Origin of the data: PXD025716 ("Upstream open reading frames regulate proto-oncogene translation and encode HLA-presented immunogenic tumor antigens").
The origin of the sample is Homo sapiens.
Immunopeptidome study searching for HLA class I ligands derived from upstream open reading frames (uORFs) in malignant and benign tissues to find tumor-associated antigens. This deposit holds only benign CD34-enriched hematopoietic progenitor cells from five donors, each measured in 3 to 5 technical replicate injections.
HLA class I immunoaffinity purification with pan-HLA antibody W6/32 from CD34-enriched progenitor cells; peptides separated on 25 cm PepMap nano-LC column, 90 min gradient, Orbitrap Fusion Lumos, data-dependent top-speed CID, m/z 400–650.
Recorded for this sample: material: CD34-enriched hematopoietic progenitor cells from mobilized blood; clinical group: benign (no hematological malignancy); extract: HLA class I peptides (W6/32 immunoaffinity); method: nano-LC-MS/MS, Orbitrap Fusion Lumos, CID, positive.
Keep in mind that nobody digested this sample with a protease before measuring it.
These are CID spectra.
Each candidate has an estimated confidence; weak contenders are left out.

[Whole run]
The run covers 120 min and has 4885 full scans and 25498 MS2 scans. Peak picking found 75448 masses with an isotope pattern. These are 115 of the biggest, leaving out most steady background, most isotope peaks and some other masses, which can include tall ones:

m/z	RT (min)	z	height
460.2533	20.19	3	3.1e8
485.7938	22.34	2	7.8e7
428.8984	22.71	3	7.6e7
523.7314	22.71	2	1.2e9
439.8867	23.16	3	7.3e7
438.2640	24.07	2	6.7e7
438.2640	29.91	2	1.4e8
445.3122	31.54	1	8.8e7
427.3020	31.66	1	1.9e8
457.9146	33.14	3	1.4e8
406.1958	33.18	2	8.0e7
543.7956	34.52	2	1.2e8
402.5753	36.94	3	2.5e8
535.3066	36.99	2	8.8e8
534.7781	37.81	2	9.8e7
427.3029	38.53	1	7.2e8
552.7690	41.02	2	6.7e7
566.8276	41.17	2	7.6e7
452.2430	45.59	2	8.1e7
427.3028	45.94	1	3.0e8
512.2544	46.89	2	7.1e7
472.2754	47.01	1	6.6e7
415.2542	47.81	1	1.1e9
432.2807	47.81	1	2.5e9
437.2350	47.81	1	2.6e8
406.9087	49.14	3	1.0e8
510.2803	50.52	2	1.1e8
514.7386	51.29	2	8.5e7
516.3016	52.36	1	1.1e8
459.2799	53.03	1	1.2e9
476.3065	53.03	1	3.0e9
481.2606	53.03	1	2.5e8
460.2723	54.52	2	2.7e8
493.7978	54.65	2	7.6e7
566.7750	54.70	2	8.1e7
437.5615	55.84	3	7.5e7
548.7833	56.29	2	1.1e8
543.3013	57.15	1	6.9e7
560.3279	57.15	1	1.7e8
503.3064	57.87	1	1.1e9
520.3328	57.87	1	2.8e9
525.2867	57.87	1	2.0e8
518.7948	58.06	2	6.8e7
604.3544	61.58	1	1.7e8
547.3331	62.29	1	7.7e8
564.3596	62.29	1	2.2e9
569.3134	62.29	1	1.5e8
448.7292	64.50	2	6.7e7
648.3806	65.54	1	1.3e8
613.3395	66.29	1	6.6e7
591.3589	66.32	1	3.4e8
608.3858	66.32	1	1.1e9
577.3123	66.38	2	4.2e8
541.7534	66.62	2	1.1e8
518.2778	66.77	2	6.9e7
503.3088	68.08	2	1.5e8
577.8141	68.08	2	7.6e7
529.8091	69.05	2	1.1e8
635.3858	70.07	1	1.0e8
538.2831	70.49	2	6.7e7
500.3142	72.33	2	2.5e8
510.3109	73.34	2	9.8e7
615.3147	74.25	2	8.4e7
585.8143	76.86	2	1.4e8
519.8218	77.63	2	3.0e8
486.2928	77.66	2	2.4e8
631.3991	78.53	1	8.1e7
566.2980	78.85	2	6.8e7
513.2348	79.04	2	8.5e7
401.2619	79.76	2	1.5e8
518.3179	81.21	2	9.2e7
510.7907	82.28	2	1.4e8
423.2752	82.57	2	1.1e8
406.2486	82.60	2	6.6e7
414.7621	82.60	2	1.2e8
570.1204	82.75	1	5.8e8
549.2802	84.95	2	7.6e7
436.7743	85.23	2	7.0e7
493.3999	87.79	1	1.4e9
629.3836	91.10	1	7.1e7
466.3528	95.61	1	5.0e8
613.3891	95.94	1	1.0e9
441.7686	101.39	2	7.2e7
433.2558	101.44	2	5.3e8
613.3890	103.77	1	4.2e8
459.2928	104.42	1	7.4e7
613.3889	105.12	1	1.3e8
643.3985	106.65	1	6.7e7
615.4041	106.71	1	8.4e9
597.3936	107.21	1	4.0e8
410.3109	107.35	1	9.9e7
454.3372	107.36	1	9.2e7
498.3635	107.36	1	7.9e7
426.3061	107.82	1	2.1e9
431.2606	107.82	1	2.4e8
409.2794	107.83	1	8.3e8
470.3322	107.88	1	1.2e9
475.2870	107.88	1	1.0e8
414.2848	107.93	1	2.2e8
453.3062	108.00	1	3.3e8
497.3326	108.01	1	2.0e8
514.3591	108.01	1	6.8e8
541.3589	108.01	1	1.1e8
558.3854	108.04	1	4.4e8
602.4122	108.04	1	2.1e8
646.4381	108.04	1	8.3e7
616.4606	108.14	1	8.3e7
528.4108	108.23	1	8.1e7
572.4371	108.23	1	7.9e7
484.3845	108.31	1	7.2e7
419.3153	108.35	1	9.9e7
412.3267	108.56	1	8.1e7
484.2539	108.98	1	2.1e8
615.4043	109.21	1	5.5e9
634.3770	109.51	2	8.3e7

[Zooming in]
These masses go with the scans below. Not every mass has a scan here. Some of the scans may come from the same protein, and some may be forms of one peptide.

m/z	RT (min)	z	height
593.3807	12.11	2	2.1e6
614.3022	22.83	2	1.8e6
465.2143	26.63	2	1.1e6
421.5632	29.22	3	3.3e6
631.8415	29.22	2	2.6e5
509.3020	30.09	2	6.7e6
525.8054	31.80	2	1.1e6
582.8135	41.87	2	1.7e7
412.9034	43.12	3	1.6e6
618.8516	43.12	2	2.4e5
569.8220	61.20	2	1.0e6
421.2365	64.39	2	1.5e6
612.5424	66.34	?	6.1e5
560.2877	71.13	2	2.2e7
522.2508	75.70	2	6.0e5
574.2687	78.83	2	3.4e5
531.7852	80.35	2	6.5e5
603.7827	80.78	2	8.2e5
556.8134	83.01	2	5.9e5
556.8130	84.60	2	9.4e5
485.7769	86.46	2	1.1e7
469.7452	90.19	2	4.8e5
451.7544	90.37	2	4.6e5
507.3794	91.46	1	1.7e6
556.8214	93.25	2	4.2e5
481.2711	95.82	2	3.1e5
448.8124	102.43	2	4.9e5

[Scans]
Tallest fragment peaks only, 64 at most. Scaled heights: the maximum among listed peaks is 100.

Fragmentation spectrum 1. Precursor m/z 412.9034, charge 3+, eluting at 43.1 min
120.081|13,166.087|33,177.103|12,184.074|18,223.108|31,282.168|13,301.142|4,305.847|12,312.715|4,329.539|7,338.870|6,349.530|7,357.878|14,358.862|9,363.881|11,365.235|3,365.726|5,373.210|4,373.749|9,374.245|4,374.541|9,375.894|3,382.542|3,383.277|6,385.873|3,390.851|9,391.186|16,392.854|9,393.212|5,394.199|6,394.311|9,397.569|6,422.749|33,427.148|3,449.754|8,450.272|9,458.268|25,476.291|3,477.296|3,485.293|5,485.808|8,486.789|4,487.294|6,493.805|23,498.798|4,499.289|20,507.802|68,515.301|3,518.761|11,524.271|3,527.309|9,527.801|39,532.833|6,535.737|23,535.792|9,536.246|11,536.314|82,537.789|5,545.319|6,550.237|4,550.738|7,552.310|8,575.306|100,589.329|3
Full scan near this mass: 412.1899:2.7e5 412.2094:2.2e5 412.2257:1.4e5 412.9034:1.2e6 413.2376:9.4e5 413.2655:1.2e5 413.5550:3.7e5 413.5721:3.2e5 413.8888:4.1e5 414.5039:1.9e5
ID: RRRIFDAVGF
Probability correct: 0.98
Alternative assignments: none
Explained peaks: 536.314: b9(2+); 507.802: b8(2+); 527.801: b9-NH3(2+); 166.087: y1; 422.749: b6(2+); 223.108: y2; 458.268: b7(2+); 499.289: b8-NH3(2+); 120.081: Imm-F; 527.309: b9-H2O(2+); 449.754: b7-NH3(2+); 393.212: y4; 498.798: b8-H2O(2+); 365.235: b5(2+)

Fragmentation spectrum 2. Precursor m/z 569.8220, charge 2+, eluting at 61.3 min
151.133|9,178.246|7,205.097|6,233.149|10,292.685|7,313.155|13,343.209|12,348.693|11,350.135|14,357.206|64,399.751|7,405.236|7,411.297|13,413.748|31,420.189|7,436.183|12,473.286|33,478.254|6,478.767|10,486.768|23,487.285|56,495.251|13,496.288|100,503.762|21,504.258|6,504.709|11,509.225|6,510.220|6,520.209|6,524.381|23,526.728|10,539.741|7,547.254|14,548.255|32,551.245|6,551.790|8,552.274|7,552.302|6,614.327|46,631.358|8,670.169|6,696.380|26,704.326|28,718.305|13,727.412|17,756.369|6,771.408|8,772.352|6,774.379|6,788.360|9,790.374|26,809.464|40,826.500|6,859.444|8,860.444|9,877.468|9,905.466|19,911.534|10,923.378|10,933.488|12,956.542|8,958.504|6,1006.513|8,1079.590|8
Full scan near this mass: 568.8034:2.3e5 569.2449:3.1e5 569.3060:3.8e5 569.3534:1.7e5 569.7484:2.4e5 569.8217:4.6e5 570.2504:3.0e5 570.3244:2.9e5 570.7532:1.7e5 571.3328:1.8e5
ID: RRSALELFF
Probability correct: 0.98
Alternative assignments: none
Explained peaks: 357.206: b6(2+); 487.285: b8(2+); 809.464: b7-NH3; 413.748: b7(2+); 696.380: b6-NH3; 313.155: y2; 348.693: b6-NH3(2+); 478.767: b8-NH3(2+); 405.236: b7-NH3(2+); 292.685: b5(2+)

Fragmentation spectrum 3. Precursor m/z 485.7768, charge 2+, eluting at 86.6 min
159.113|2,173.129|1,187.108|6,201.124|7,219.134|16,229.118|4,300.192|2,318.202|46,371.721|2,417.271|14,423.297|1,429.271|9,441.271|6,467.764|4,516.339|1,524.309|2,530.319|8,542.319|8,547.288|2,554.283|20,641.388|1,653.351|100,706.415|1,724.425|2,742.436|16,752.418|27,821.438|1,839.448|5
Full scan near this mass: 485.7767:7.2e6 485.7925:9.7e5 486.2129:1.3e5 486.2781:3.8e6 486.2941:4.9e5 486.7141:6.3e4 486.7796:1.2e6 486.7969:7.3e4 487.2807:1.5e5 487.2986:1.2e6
ID: DIPEVVVSL
Probability correct: 0.99
Alternative assignments: none
Explained peaks: 653.351: b6; 318.202: y3; 752.418: b7; 554.283: b5; 219.134: y2; 742.436: y7; 417.271: y4; 201.124: a2; 187.108: internal VS; 839.448: b8; 229.118: b2; 300.192: y3-H2O; 724.425: y7-H2O; 524.309: internal PEVVV; 159.113: internal VS-CO; 516.339: y5; 821.438: b8-H2O

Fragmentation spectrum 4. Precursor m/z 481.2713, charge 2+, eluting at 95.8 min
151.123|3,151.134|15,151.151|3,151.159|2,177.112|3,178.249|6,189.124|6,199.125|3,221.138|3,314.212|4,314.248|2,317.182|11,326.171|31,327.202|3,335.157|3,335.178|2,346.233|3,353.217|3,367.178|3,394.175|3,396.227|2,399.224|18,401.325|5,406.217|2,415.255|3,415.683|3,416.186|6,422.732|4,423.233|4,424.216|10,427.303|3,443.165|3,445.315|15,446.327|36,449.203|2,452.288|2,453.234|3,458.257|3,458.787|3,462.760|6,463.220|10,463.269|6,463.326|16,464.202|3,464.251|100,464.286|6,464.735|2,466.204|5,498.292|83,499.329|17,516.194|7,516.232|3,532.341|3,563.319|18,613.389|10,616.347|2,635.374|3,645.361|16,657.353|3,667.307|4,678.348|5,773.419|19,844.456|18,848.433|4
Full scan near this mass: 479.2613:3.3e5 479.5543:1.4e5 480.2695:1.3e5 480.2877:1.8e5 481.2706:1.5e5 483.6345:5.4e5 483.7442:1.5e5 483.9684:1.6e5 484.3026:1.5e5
ID: GLLDVFQAV
Probability correct: 0.99
Alternative assignments: none
Explained peaks: 464.251: y4; 498.292: b5; 773.419: b7; 844.456: b8; 563.319: y5; 399.224: b4; 645.361: b6; 317.182: y3; 189.124: y2; 678.348: y6

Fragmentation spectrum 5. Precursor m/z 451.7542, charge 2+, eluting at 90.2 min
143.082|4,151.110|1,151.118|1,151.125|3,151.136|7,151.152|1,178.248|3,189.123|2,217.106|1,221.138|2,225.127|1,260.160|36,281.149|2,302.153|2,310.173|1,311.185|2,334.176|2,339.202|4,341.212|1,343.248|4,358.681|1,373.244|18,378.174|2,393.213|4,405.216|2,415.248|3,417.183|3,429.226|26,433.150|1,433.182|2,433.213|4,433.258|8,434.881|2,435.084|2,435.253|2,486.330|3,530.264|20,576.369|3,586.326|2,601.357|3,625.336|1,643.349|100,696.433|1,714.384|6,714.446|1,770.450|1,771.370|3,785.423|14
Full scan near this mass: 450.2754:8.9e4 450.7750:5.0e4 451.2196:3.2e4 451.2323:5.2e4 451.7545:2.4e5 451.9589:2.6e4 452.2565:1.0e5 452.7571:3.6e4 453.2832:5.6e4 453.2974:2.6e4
ID: GMIDLIAAV
Probability correct: 0.99
Alternative assignments: none
Explained peaks: 643.349: b6; 260.160: y3; 530.264: b5; 373.244: y4; 785.423: b8; 714.384: b7; 143.082: internal AA; 601.357: y6; 417.183: b4; 486.330: y5; 189.123: y2; 302.153: b3; 625.336: b6-H2O; 696.433: y7-H2O; 714.446: y7

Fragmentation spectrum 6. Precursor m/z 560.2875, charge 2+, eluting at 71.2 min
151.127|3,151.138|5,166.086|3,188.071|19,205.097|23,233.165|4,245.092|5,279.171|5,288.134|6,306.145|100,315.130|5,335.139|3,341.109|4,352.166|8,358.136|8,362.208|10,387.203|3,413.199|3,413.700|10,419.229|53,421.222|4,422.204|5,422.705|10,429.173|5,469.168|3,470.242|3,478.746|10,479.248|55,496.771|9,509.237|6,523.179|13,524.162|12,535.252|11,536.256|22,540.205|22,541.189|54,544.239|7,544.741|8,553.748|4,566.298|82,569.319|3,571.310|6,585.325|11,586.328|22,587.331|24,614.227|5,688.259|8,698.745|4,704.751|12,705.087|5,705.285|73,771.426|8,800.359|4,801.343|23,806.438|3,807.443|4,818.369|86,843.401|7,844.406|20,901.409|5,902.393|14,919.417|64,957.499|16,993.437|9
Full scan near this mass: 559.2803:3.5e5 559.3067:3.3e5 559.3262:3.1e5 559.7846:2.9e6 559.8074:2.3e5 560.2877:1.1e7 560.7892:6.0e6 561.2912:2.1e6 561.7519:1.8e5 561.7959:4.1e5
ID: none found

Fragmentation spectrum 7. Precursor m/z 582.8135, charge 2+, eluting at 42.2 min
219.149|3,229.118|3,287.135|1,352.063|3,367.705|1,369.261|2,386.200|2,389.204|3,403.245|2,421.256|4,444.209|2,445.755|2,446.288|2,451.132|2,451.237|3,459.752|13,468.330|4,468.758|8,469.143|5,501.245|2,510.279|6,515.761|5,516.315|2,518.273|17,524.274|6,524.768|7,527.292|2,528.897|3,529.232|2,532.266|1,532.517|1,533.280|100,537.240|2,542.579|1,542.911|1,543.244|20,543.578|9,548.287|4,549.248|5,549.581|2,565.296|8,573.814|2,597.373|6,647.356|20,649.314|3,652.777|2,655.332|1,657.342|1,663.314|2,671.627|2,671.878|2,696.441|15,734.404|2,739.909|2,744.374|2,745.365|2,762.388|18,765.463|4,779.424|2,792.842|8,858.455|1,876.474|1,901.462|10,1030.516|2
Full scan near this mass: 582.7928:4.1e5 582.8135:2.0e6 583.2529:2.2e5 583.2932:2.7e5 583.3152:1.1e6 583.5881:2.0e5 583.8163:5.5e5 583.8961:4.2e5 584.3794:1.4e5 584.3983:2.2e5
ID: FVRDMIREV
Probability correct: 0.99
Alternative assignments: none
Explained peaks: 647.356: y5; 518.273: b4; 459.752: b7(2+); 524.274: b8(2+); 515.761: b8-NH3(2+); 649.314: b5; 219.149: a2; 229.118: y2-H2O; 451.237: b7-NH3(2+); 516.315: y4; 1030.516: b8-NH3; 573.814: prec-H2O(2+); 403.245: b3; 386.200: y3-NH3; 745.365: b6-NH3; 501.245: b4-NH3

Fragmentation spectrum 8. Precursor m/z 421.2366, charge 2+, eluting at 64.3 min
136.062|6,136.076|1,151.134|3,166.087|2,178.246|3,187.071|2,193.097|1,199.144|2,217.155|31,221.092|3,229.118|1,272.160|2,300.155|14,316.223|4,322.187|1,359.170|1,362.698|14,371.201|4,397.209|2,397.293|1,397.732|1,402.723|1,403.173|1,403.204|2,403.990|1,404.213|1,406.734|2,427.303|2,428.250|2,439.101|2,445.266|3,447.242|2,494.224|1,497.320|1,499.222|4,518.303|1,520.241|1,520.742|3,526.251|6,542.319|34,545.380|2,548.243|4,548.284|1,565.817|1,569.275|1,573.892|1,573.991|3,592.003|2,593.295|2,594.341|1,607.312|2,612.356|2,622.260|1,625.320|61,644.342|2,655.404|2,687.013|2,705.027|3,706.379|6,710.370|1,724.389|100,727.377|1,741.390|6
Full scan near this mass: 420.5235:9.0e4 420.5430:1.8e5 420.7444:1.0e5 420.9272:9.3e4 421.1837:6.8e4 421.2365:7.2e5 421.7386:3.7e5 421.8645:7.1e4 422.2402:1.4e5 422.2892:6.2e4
ID: ADIPEVVV
Probability correct: 0.99
Alternative assignments: none
Explained peaks: 724.389: b7; 625.320: b6; 542.319: y5; 217.155: y2; 300.155: b3; 526.251: b5; 706.379: b7-H2O; 316.223: y3; 445.266: y4; 655.404: y6; 272.160: a3; 397.209: b4; 607.312: b6-H2O; 199.144: y2-H2O; 187.071: b2; 229.118: internal DI

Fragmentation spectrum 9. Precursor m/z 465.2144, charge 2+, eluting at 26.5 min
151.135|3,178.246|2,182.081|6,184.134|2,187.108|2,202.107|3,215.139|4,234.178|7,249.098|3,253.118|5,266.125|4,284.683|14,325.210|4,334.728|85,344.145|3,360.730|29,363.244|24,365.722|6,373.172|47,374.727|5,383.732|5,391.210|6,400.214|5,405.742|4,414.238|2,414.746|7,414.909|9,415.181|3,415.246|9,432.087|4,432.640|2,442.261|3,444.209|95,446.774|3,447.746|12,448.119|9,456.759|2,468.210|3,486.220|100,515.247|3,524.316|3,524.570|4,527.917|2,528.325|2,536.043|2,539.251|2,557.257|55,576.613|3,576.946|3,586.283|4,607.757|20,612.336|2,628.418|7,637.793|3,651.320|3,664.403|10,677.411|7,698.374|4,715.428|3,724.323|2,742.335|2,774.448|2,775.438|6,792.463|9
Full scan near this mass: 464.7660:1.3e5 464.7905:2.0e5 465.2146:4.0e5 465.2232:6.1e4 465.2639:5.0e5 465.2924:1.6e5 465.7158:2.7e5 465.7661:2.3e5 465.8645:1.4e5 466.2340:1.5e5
ID: DEVAAAPEQ
Probability correct: 0.99
Alternative assignments: none
Explained peaks: 486.220: b5; 444.209: y4; 557.257: b6; 373.172: y3; 586.283: y6; 515.247: y5; 415.181: b4; 344.145: b3; 468.210: b5-H2O; 539.251: b6-H2O

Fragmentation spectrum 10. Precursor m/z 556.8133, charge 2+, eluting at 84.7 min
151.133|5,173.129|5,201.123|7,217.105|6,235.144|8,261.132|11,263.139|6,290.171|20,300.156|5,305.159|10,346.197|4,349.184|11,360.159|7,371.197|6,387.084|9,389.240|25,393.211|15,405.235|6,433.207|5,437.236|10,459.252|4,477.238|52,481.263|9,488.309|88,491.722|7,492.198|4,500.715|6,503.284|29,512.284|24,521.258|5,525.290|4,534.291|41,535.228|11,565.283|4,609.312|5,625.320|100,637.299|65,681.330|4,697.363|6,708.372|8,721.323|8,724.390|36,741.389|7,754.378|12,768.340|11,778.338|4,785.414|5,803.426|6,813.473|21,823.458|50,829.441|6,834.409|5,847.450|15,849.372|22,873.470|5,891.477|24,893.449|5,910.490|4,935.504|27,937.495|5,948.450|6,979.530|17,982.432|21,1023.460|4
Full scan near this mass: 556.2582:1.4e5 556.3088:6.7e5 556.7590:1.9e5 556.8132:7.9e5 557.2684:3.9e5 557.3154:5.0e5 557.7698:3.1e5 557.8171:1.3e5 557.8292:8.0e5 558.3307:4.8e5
Against scan 8, the neutral mass is about 271.15 Da heavier. Shared peaks include scan 8's b3, b6 and b7. Shifted by that mass: that scan's y2 to 488.309 (y5 here), y5 to 813.473 (y8 here).
ID: ADIPEVVVSLA
Probability correct: 0.99
Alternative assignments: none
Explained peaks: 625.320: b6; 488.309: y5; 823.458: b8; 724.390: b7; 389.240: y4; 813.473: y8; 290.171: y3; 300.156: b3; 910.490: b9
Probably co-isolated: TYPAGFMDVI/2 at m/z 557.27, with 346.197: y3; 433.207: b4; 477.238: y4; 637.299: b6; 681.330: y6; 768.340: b7; 982.432: b9

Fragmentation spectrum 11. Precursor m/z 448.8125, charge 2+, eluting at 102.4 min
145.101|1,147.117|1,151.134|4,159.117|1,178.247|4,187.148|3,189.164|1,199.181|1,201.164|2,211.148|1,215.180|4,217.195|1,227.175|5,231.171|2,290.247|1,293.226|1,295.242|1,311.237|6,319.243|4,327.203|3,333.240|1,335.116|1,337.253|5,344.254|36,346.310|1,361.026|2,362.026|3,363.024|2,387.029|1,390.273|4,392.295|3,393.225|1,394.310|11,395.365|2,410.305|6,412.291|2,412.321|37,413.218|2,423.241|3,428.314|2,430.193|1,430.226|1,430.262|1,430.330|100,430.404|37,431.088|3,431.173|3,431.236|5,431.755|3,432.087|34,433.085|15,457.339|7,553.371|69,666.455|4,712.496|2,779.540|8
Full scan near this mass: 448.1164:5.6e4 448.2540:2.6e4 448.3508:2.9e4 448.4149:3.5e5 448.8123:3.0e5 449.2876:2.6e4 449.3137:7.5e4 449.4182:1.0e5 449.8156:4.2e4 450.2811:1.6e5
ID: AILAAILLV
Probability correct: 0.55
Alternative assignments: LNVLLIIV, 0.15; GAVVLLLLV, 0.10; GIGVLILLV, 0.10
Explained peaks (best match): 553.371: b6; 344.254: y3; 779.540: b8; 457.339: y4; 666.455: b7; 712.496: y7; 231.171: y2

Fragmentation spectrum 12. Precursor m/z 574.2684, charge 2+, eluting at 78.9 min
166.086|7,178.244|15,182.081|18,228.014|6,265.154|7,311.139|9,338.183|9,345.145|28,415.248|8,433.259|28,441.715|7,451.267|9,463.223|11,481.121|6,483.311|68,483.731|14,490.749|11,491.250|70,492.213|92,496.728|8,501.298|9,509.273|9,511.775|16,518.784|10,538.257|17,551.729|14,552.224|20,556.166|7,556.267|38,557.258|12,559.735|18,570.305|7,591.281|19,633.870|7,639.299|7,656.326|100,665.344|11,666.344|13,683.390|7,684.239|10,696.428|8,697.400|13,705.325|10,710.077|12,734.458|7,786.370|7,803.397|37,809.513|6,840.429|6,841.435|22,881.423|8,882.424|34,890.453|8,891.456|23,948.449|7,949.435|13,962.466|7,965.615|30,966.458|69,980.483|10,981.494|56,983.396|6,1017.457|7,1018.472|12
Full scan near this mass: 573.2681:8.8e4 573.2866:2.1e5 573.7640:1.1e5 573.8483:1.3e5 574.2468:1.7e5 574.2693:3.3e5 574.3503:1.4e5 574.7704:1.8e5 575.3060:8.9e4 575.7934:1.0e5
ID: EEALNVFYY
Probability correct: 0.99
Alternative assignments: none
Explained peaks: 656.326: b6; 492.213: y3; 966.458: b8; 803.397: b7; 345.145: y2; 591.281: y4; 182.081: y1; 949.435: b8-NH3; 557.258: b5; 705.325: y5; 639.299: b6-NH3; 786.370: b7-NH3; 948.449: b8-H2O
Probably co-isolated: AEVLGLILRY/2 at m/z 573.85, with 338.183: y2; 451.267: y3; 696.428: b7; 734.458: y6; 809.513: b8; 965.615: b9

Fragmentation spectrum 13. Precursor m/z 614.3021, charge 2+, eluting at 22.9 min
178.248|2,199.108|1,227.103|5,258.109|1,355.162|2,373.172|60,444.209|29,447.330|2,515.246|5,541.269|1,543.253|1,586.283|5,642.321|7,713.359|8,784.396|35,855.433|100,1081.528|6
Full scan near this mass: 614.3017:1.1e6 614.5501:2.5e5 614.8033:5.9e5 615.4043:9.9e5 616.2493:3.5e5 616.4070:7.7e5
Compared with scan 9, this peptide measures about 298.18 Da heavier. The peaks in common include scan 9's y3, y4, y5 and y6. Shifted by that mass: that scan's b3 to 642.321 (b6 here), b4 to 713.359 (b7 here), b5 to 784.396 (b8 here), b6 to 855.433 (b9 here).
ID: ARADEVAAAPEQ
Probability correct: 0.99
Alternative assignments: none
Explained peaks: 855.433: b9; 373.172: y3; 784.396: b8; 444.209: y4; 713.359: b7; 642.321: b6; 1081.528: b11; 586.283: y6; 227.103: internal PE; 515.246: y5; 355.162: y3-H2O; 258.109: y2-H2O; 543.253: b5; 541.269: b11(2+); 199.108: internal PE-CO

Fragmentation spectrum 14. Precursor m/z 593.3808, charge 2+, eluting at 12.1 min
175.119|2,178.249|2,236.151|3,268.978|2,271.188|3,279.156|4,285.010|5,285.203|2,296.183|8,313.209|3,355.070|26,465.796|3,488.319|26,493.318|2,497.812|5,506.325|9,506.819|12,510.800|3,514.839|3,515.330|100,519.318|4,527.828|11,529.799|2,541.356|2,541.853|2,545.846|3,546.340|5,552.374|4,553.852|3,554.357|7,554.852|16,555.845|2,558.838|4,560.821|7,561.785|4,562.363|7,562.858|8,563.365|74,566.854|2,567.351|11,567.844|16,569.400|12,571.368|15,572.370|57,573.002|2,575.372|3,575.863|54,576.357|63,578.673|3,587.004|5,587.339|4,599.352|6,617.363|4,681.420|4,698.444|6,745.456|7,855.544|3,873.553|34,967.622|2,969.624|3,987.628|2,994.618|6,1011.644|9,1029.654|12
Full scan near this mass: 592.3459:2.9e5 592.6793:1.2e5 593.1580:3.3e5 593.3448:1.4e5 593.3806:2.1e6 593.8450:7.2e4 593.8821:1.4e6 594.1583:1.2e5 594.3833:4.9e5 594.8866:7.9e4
ID: RRKKEITVR
Probability correct: 0.99
Alternative assignments: none
Explained peaks: 515.330: y8(2+); 873.553: y7; 488.319: y4; 1029.654: y8; 506.819: y8-NH3(2+); 569.400: b4; 506.325: b8(2+); 1011.644: b8; 296.183: b2-NH3; 745.456: y6; 698.444: b5; 599.352: y5-H2O; 994.618: b8-NH3; 497.812: b8-NH3(2+); 681.420: b5-NH3; 617.363: y5; 552.374: b4-NH3; 855.544: y7-H2O; 236.151: y4-NH3(2+); 313.209: b2; 175.119: y1; 285.203: b4(2+)

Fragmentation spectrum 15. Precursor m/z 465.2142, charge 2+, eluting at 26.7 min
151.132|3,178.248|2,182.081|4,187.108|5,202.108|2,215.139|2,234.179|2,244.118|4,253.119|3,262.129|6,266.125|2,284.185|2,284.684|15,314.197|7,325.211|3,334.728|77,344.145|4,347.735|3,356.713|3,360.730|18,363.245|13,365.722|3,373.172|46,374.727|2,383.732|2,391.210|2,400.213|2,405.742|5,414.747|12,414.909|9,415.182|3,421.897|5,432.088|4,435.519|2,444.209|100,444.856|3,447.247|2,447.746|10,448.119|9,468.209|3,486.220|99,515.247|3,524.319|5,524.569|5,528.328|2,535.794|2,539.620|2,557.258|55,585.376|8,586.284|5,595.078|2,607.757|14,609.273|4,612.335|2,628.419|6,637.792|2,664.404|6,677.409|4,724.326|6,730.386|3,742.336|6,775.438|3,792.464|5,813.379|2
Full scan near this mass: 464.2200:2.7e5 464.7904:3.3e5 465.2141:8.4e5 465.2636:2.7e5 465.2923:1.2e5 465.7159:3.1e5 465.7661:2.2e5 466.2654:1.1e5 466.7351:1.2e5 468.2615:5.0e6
Same precursor as scan 9 and at about the same time. Recurring here: scan 9's b3, b4, b5, b6, y3, y4, y5 and y6.
ID: DEVAAAPEQ
Probability correct: 0.99
Alternative assignments: none
Explained peaks: 444.209: y4; 486.220: b5; 557.258: b6; 373.172: y3; 586.284: y6; 344.145: b3; 415.182: b4; 468.209: b5-H2O; 515.247: y5

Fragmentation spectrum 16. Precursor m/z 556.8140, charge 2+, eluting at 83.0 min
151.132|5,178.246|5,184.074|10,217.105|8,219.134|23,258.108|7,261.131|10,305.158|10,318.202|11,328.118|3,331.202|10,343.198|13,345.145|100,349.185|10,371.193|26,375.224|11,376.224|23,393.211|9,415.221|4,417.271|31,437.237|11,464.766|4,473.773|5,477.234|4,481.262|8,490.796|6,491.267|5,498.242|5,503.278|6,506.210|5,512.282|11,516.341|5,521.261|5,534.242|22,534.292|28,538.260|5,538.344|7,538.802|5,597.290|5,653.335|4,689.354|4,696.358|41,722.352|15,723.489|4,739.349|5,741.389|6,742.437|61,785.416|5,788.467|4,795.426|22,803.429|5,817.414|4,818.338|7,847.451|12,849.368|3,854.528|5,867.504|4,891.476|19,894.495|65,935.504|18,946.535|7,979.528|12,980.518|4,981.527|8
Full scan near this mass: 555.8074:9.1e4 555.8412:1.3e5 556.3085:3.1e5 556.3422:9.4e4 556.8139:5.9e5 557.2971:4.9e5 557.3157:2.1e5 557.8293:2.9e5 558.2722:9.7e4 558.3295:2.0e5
Compared with scan 3, this peptide measures about 142.07 Da heavier. Shared peaks include that scan's y2, y3, y4, y5 and y7. Shifted by that mass: that scan's b2 to 371.193 (b4 here), b5 to 696.358 (b7 here), b6 to 795.426 (b8 here), b7 to 894.495 (b9 here), b8 to 981.527 (b10 here).
ID: AADIPEVVVSL
Probability correct: 0.99
Alternative assignments: none
Explained peaks: 894.495: b9; 742.437: y7; 696.358: b7; 417.271: y4; 371.193: b4; 219.134: y2; 795.426: b8; 343.198: a4; 318.202: y3; 981.527: b10; 258.108: b3; 597.290: b6; 516.341: y5

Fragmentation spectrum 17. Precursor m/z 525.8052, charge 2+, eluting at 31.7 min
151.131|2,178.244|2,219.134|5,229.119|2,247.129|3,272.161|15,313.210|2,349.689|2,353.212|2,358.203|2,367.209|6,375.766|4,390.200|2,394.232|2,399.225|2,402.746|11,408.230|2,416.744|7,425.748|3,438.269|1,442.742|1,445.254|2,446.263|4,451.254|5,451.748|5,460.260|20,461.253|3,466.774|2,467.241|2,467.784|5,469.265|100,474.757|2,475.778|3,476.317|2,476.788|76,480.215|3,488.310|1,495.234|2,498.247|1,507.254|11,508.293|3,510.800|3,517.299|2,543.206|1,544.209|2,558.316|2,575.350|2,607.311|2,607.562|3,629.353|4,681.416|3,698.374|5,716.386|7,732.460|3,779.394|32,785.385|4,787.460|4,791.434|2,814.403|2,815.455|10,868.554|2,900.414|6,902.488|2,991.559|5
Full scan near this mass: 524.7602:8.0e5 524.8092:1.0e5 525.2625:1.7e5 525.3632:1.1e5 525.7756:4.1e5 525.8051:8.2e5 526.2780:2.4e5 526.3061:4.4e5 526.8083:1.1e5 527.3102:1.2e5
ID: RRYVASVSL
Probability correct: 0.98
Alternative assignments: none
Explained peaks: 460.260: b8(2+); 815.455: b7-NH3; 416.744: b7(2+); 716.386: b6-NH3; 367.209: b6(2+); 451.254: b8-H2O(2+); 219.134: y2; 451.748: b8-NH3(2+); 629.353: b5-NH3; 902.488: b8-NH3; 517.299: prec-NH3(2+); 408.230: b7-NH3(2+); 558.316: b4-NH3; 358.203: b6-H2O(2+); 313.210: b2

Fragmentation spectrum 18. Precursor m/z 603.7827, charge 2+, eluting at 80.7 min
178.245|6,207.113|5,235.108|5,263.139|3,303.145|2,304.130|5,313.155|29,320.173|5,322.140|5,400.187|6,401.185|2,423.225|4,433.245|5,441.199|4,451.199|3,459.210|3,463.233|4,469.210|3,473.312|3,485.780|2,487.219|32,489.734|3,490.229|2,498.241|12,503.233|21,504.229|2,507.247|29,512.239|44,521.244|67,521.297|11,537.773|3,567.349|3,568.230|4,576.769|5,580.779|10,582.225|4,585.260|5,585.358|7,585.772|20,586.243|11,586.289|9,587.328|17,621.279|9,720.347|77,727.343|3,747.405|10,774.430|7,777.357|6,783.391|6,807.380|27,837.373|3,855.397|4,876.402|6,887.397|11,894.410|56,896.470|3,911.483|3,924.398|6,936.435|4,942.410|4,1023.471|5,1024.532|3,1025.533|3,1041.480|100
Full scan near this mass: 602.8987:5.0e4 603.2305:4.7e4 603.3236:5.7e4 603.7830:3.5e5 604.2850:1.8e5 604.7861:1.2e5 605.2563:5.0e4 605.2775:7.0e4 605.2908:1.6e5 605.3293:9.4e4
ID: YRWDVSSFF
Probability correct: 0.99
Alternative assignments: none
Explained peaks: 1041.480: b8; 720.347: b5; 521.244: b8(2+); 894.410: b7; 512.239: b8-H2O(2+); 487.219: y4; 313.155: y2; 807.380: b6; 887.397: y7; 621.279: b4; 586.289: y5; 400.187: y3; 876.402: b7-H2O; 320.173: b2; 304.130: internal SSF-H2O; 235.108: internal SF; 1023.471: b8-H2O; 207.113: internal SF-CO; 322.140: internal SSF; 469.210: y4-H2O; 303.145: b2-NH3; 401.185: internal WDV

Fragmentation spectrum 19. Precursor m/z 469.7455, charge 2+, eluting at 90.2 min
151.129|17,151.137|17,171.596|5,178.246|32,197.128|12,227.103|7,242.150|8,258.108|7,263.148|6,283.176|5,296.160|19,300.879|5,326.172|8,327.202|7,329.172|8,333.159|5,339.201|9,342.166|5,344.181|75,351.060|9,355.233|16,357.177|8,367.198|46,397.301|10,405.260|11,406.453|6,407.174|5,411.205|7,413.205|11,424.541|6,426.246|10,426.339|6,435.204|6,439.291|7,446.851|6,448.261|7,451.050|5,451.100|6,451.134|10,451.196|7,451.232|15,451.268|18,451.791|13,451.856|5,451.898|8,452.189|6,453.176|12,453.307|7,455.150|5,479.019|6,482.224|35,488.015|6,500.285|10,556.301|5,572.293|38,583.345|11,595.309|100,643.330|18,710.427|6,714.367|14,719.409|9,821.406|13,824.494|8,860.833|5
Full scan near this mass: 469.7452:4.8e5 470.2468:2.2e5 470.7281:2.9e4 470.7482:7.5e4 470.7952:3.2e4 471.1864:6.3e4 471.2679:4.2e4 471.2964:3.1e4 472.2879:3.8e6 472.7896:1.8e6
ID: [Gln->pyro-Glu]-QIAADIPEV
Probability correct: 0.99
Alternative assignments: none
Explained peaks: 595.309: b6; 344.181: y3; 367.198: b4; 572.293: y5; 482.224: b5; 296.160: b3; 643.330: y6; 714.367: y7; 821.406: b8; 197.128: a2; 339.201: a4; 326.172: y3-H2O; 258.108: internal AAD; 227.103: internal PE

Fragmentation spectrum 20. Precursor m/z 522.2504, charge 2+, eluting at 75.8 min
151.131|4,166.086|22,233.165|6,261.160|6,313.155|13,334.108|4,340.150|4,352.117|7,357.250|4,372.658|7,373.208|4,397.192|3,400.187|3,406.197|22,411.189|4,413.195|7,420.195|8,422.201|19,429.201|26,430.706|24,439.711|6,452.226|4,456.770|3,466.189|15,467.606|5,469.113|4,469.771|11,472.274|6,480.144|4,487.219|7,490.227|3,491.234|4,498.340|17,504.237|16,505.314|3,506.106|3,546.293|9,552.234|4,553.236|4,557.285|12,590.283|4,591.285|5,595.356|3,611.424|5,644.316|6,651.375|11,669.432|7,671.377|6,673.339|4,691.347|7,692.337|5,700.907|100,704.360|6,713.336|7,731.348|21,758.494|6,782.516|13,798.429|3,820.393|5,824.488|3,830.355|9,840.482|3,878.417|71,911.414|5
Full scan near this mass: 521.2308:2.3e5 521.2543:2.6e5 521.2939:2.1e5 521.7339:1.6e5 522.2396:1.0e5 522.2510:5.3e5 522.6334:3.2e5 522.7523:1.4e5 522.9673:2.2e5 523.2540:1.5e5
Against scan 18, this peptide measures about 163.06 Da lighter. The peaks in common include that scan's y2, y3 and y4. Shifted by that mass, divided by the ion's charge: that scan's b5 to 557.285 (b4 here), b6 to 644.316 (b5 here), b7 to 731.348 (b6 here), b8 to 878.417 (b7 here), b8(2+) to 439.711 (b7(2+) here).
ID: RWDVSSFF
Probability correct: 0.95
Alternative assignments: none
Explained peaks: 878.417: b7; 430.706: b7-H2O(2+); 166.086: y1; 731.348: b6; 313.155: y2; 557.285: b4; 487.219: y4; 713.336: b6-H2O; 439.711: b7(2+); 644.316: b5; 400.187: y3

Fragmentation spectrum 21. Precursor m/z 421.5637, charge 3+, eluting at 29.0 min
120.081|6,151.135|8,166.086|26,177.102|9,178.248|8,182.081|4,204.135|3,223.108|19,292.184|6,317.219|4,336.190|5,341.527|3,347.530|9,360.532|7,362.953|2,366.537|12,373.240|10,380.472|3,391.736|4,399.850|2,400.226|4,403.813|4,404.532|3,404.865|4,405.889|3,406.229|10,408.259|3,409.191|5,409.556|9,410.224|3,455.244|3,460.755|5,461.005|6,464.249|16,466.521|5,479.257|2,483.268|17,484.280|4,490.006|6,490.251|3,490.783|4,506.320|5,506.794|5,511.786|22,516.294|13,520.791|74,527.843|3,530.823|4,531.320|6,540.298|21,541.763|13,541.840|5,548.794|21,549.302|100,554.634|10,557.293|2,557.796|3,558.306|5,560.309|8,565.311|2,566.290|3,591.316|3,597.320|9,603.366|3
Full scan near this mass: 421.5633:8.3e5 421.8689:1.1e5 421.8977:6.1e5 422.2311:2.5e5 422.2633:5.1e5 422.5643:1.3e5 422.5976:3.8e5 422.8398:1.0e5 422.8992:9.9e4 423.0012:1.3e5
ID: RRKDHSFLGF
Probability correct: 0.90
Alternative assignments: none
Explained peaks: 549.302: b9(2+); 520.791: b8(2+); 166.086: y1; 511.786: b8-H2O(2+); 540.298: b9-H2O(2+); 223.108: y2; 464.249: b7(2+); 120.081: Imm-F; 336.190: y3; 455.244: b7-H2O(2+)

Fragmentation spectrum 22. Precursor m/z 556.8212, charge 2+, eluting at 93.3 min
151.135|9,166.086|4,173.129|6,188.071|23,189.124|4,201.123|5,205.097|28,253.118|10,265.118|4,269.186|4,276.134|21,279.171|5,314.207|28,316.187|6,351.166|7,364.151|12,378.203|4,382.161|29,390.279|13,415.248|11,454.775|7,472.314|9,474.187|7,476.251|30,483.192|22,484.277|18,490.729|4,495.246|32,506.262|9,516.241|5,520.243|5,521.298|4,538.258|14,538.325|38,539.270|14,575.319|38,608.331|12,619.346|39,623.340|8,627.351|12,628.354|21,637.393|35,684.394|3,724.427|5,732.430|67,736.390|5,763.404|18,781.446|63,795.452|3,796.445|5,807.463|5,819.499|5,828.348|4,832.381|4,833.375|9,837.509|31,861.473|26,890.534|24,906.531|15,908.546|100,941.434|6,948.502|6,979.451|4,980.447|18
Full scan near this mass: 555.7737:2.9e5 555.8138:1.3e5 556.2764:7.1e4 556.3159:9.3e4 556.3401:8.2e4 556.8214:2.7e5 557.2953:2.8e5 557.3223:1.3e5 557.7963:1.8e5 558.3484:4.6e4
ID: IPEVVVSLAW
Probability correct: 0.99
Alternative assignments: none
Explained peaks: 908.546: b9; 575.319: y5; 538.325: b5; 637.393: b6; 837.509: b8; 476.251: y4; 205.097: y1; 890.534: b9-H2O; 276.134: y2; 819.499: b8-H2O; 724.427: b7
Probably co-isolated: TYIQILESF/2 at m/z 557.30, with 166.086: y1; 253.118: y2; 265.118: b2; 378.203: b3; 382.161: y3; 495.246: y4; 506.262: b4; 608.331: y5; 619.346: b5; 732.430: b6; 736.390: y6; 861.473: b7; 948.502: b8

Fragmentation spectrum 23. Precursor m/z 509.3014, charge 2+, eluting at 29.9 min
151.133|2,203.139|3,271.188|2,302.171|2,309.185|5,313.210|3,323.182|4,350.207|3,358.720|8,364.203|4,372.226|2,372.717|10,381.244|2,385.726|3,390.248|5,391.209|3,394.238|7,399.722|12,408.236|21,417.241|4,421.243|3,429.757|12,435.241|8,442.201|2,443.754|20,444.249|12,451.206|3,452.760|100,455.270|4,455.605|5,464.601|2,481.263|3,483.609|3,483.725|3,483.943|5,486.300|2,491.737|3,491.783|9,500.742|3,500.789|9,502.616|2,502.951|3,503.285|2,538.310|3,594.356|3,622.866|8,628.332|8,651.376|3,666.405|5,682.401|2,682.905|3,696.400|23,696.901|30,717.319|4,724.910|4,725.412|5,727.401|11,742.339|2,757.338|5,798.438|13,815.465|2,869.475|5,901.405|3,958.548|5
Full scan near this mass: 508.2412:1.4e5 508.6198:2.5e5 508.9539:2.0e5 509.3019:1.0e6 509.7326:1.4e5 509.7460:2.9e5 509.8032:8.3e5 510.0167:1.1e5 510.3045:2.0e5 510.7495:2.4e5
ID: RRGQFVAAL
Probability correct: 0.99
Alternative assignments: none
Explained peaks: 408.236: b7(2+); 443.754: b8(2+); 798.438: b7-NH3; 399.722: b7-NH3(2+); 727.401: b6-NH3; 372.717: b6(2+); 500.789: prec-NH3(2+); 435.241: b8-NH3(2+); 628.332: b5-NH3; 869.475: b8-NH3; 364.203: b6-NH3(2+); 323.182: b5(2+); 481.263: b4-NH3; 313.210: b2; 203.139: y2; 815.465: b7
Probably co-isolated: YLTHDSPSV/2 at m/z 509.75, with 302.171: y3; 717.319: b6; 742.339: y7; 901.405: b8

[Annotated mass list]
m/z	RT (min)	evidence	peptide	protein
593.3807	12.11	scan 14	RRKKEITVR	DDX17
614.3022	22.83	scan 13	ARADEVAAAPEQ	DEFA3 (or a close relative)
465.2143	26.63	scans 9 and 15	DEVAAAPEQ	DEFA3 (or a close relative)
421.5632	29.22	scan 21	RRKDHSFLGF	SKAP2
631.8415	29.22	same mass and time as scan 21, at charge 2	RRKDHSFLGF	SKAP2
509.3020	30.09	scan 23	RRGQFVAAL	NBEAL2
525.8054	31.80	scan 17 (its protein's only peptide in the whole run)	RRYVASVSL	KLHL12 (rests on one peptide)
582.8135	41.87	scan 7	FVRDMIREV	RPL36
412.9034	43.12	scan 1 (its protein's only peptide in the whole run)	RRRIFDAVGF	NCDN (rests on one peptide)
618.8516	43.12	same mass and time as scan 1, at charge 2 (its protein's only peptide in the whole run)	RRRIFDAVGF	NCDN (rests on one peptide)
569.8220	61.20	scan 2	RRSALELFF	NBEAL2
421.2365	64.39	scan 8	ADIPEVVV	DEFA3 (or a close relative)
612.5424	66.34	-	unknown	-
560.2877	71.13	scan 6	unknown	-
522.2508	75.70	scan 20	RWDVSSFF	RNF145
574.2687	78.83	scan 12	EEALNVFYY	NBEAL2
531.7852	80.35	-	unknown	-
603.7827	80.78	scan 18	YRWDVSSFF	RNF145
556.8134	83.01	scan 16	AADIPEVVVSL	DEFA3 (or a close relative)
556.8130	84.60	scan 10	ADIPEVVVSLA	DEFA3 (or a close relative)
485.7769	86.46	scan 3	DIPEVVVSL	DEFA3 (or a close relative)
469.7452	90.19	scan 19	[Gln->pyro-Glu]-QIAADIPEV	DEFA3 (or a close relative)
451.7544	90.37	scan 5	GMIDLIAAV	PTPRE
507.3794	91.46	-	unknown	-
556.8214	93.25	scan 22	IPEVVVSLAW	DEFA3 (or a close relative)
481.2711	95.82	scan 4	GLLDVFQAV	PTPRE
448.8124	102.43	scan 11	AILAAILLV (uncertain)	DEFA3 (or a close relative), if the peptide is right

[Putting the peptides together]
- Scans 2, 12 and 23: 3 peptides of Neurobeachin-like protein 2 (NBEAL2, Q6ZNJ1). These scans cover residues 1984-1992, 2294-2302 and 2583-2591 of its 2754 residues.
- Scans 3, 8, 9, 10, 13, 15, 16, 19 and 22: 8 peptides of Neutrophil defensin 3 (DEFA3, P59666). These scans cover residues 24-49 of its 94 residues. Each could also come from a close relative. Scan 11 may belong here too.
- Scans 4 and 5: 2 peptides of Receptor-type tyrosine-protein phosphatase epsilon (PTPRE, P23469). These scans cover residues 606-614 and 654-662 of its 700 residues.
- Scans 18 and 20: 2 peptides of RING finger protein 145 (RNF145, Q96MT1). These scans cover residues 27-35 of its 663 residues.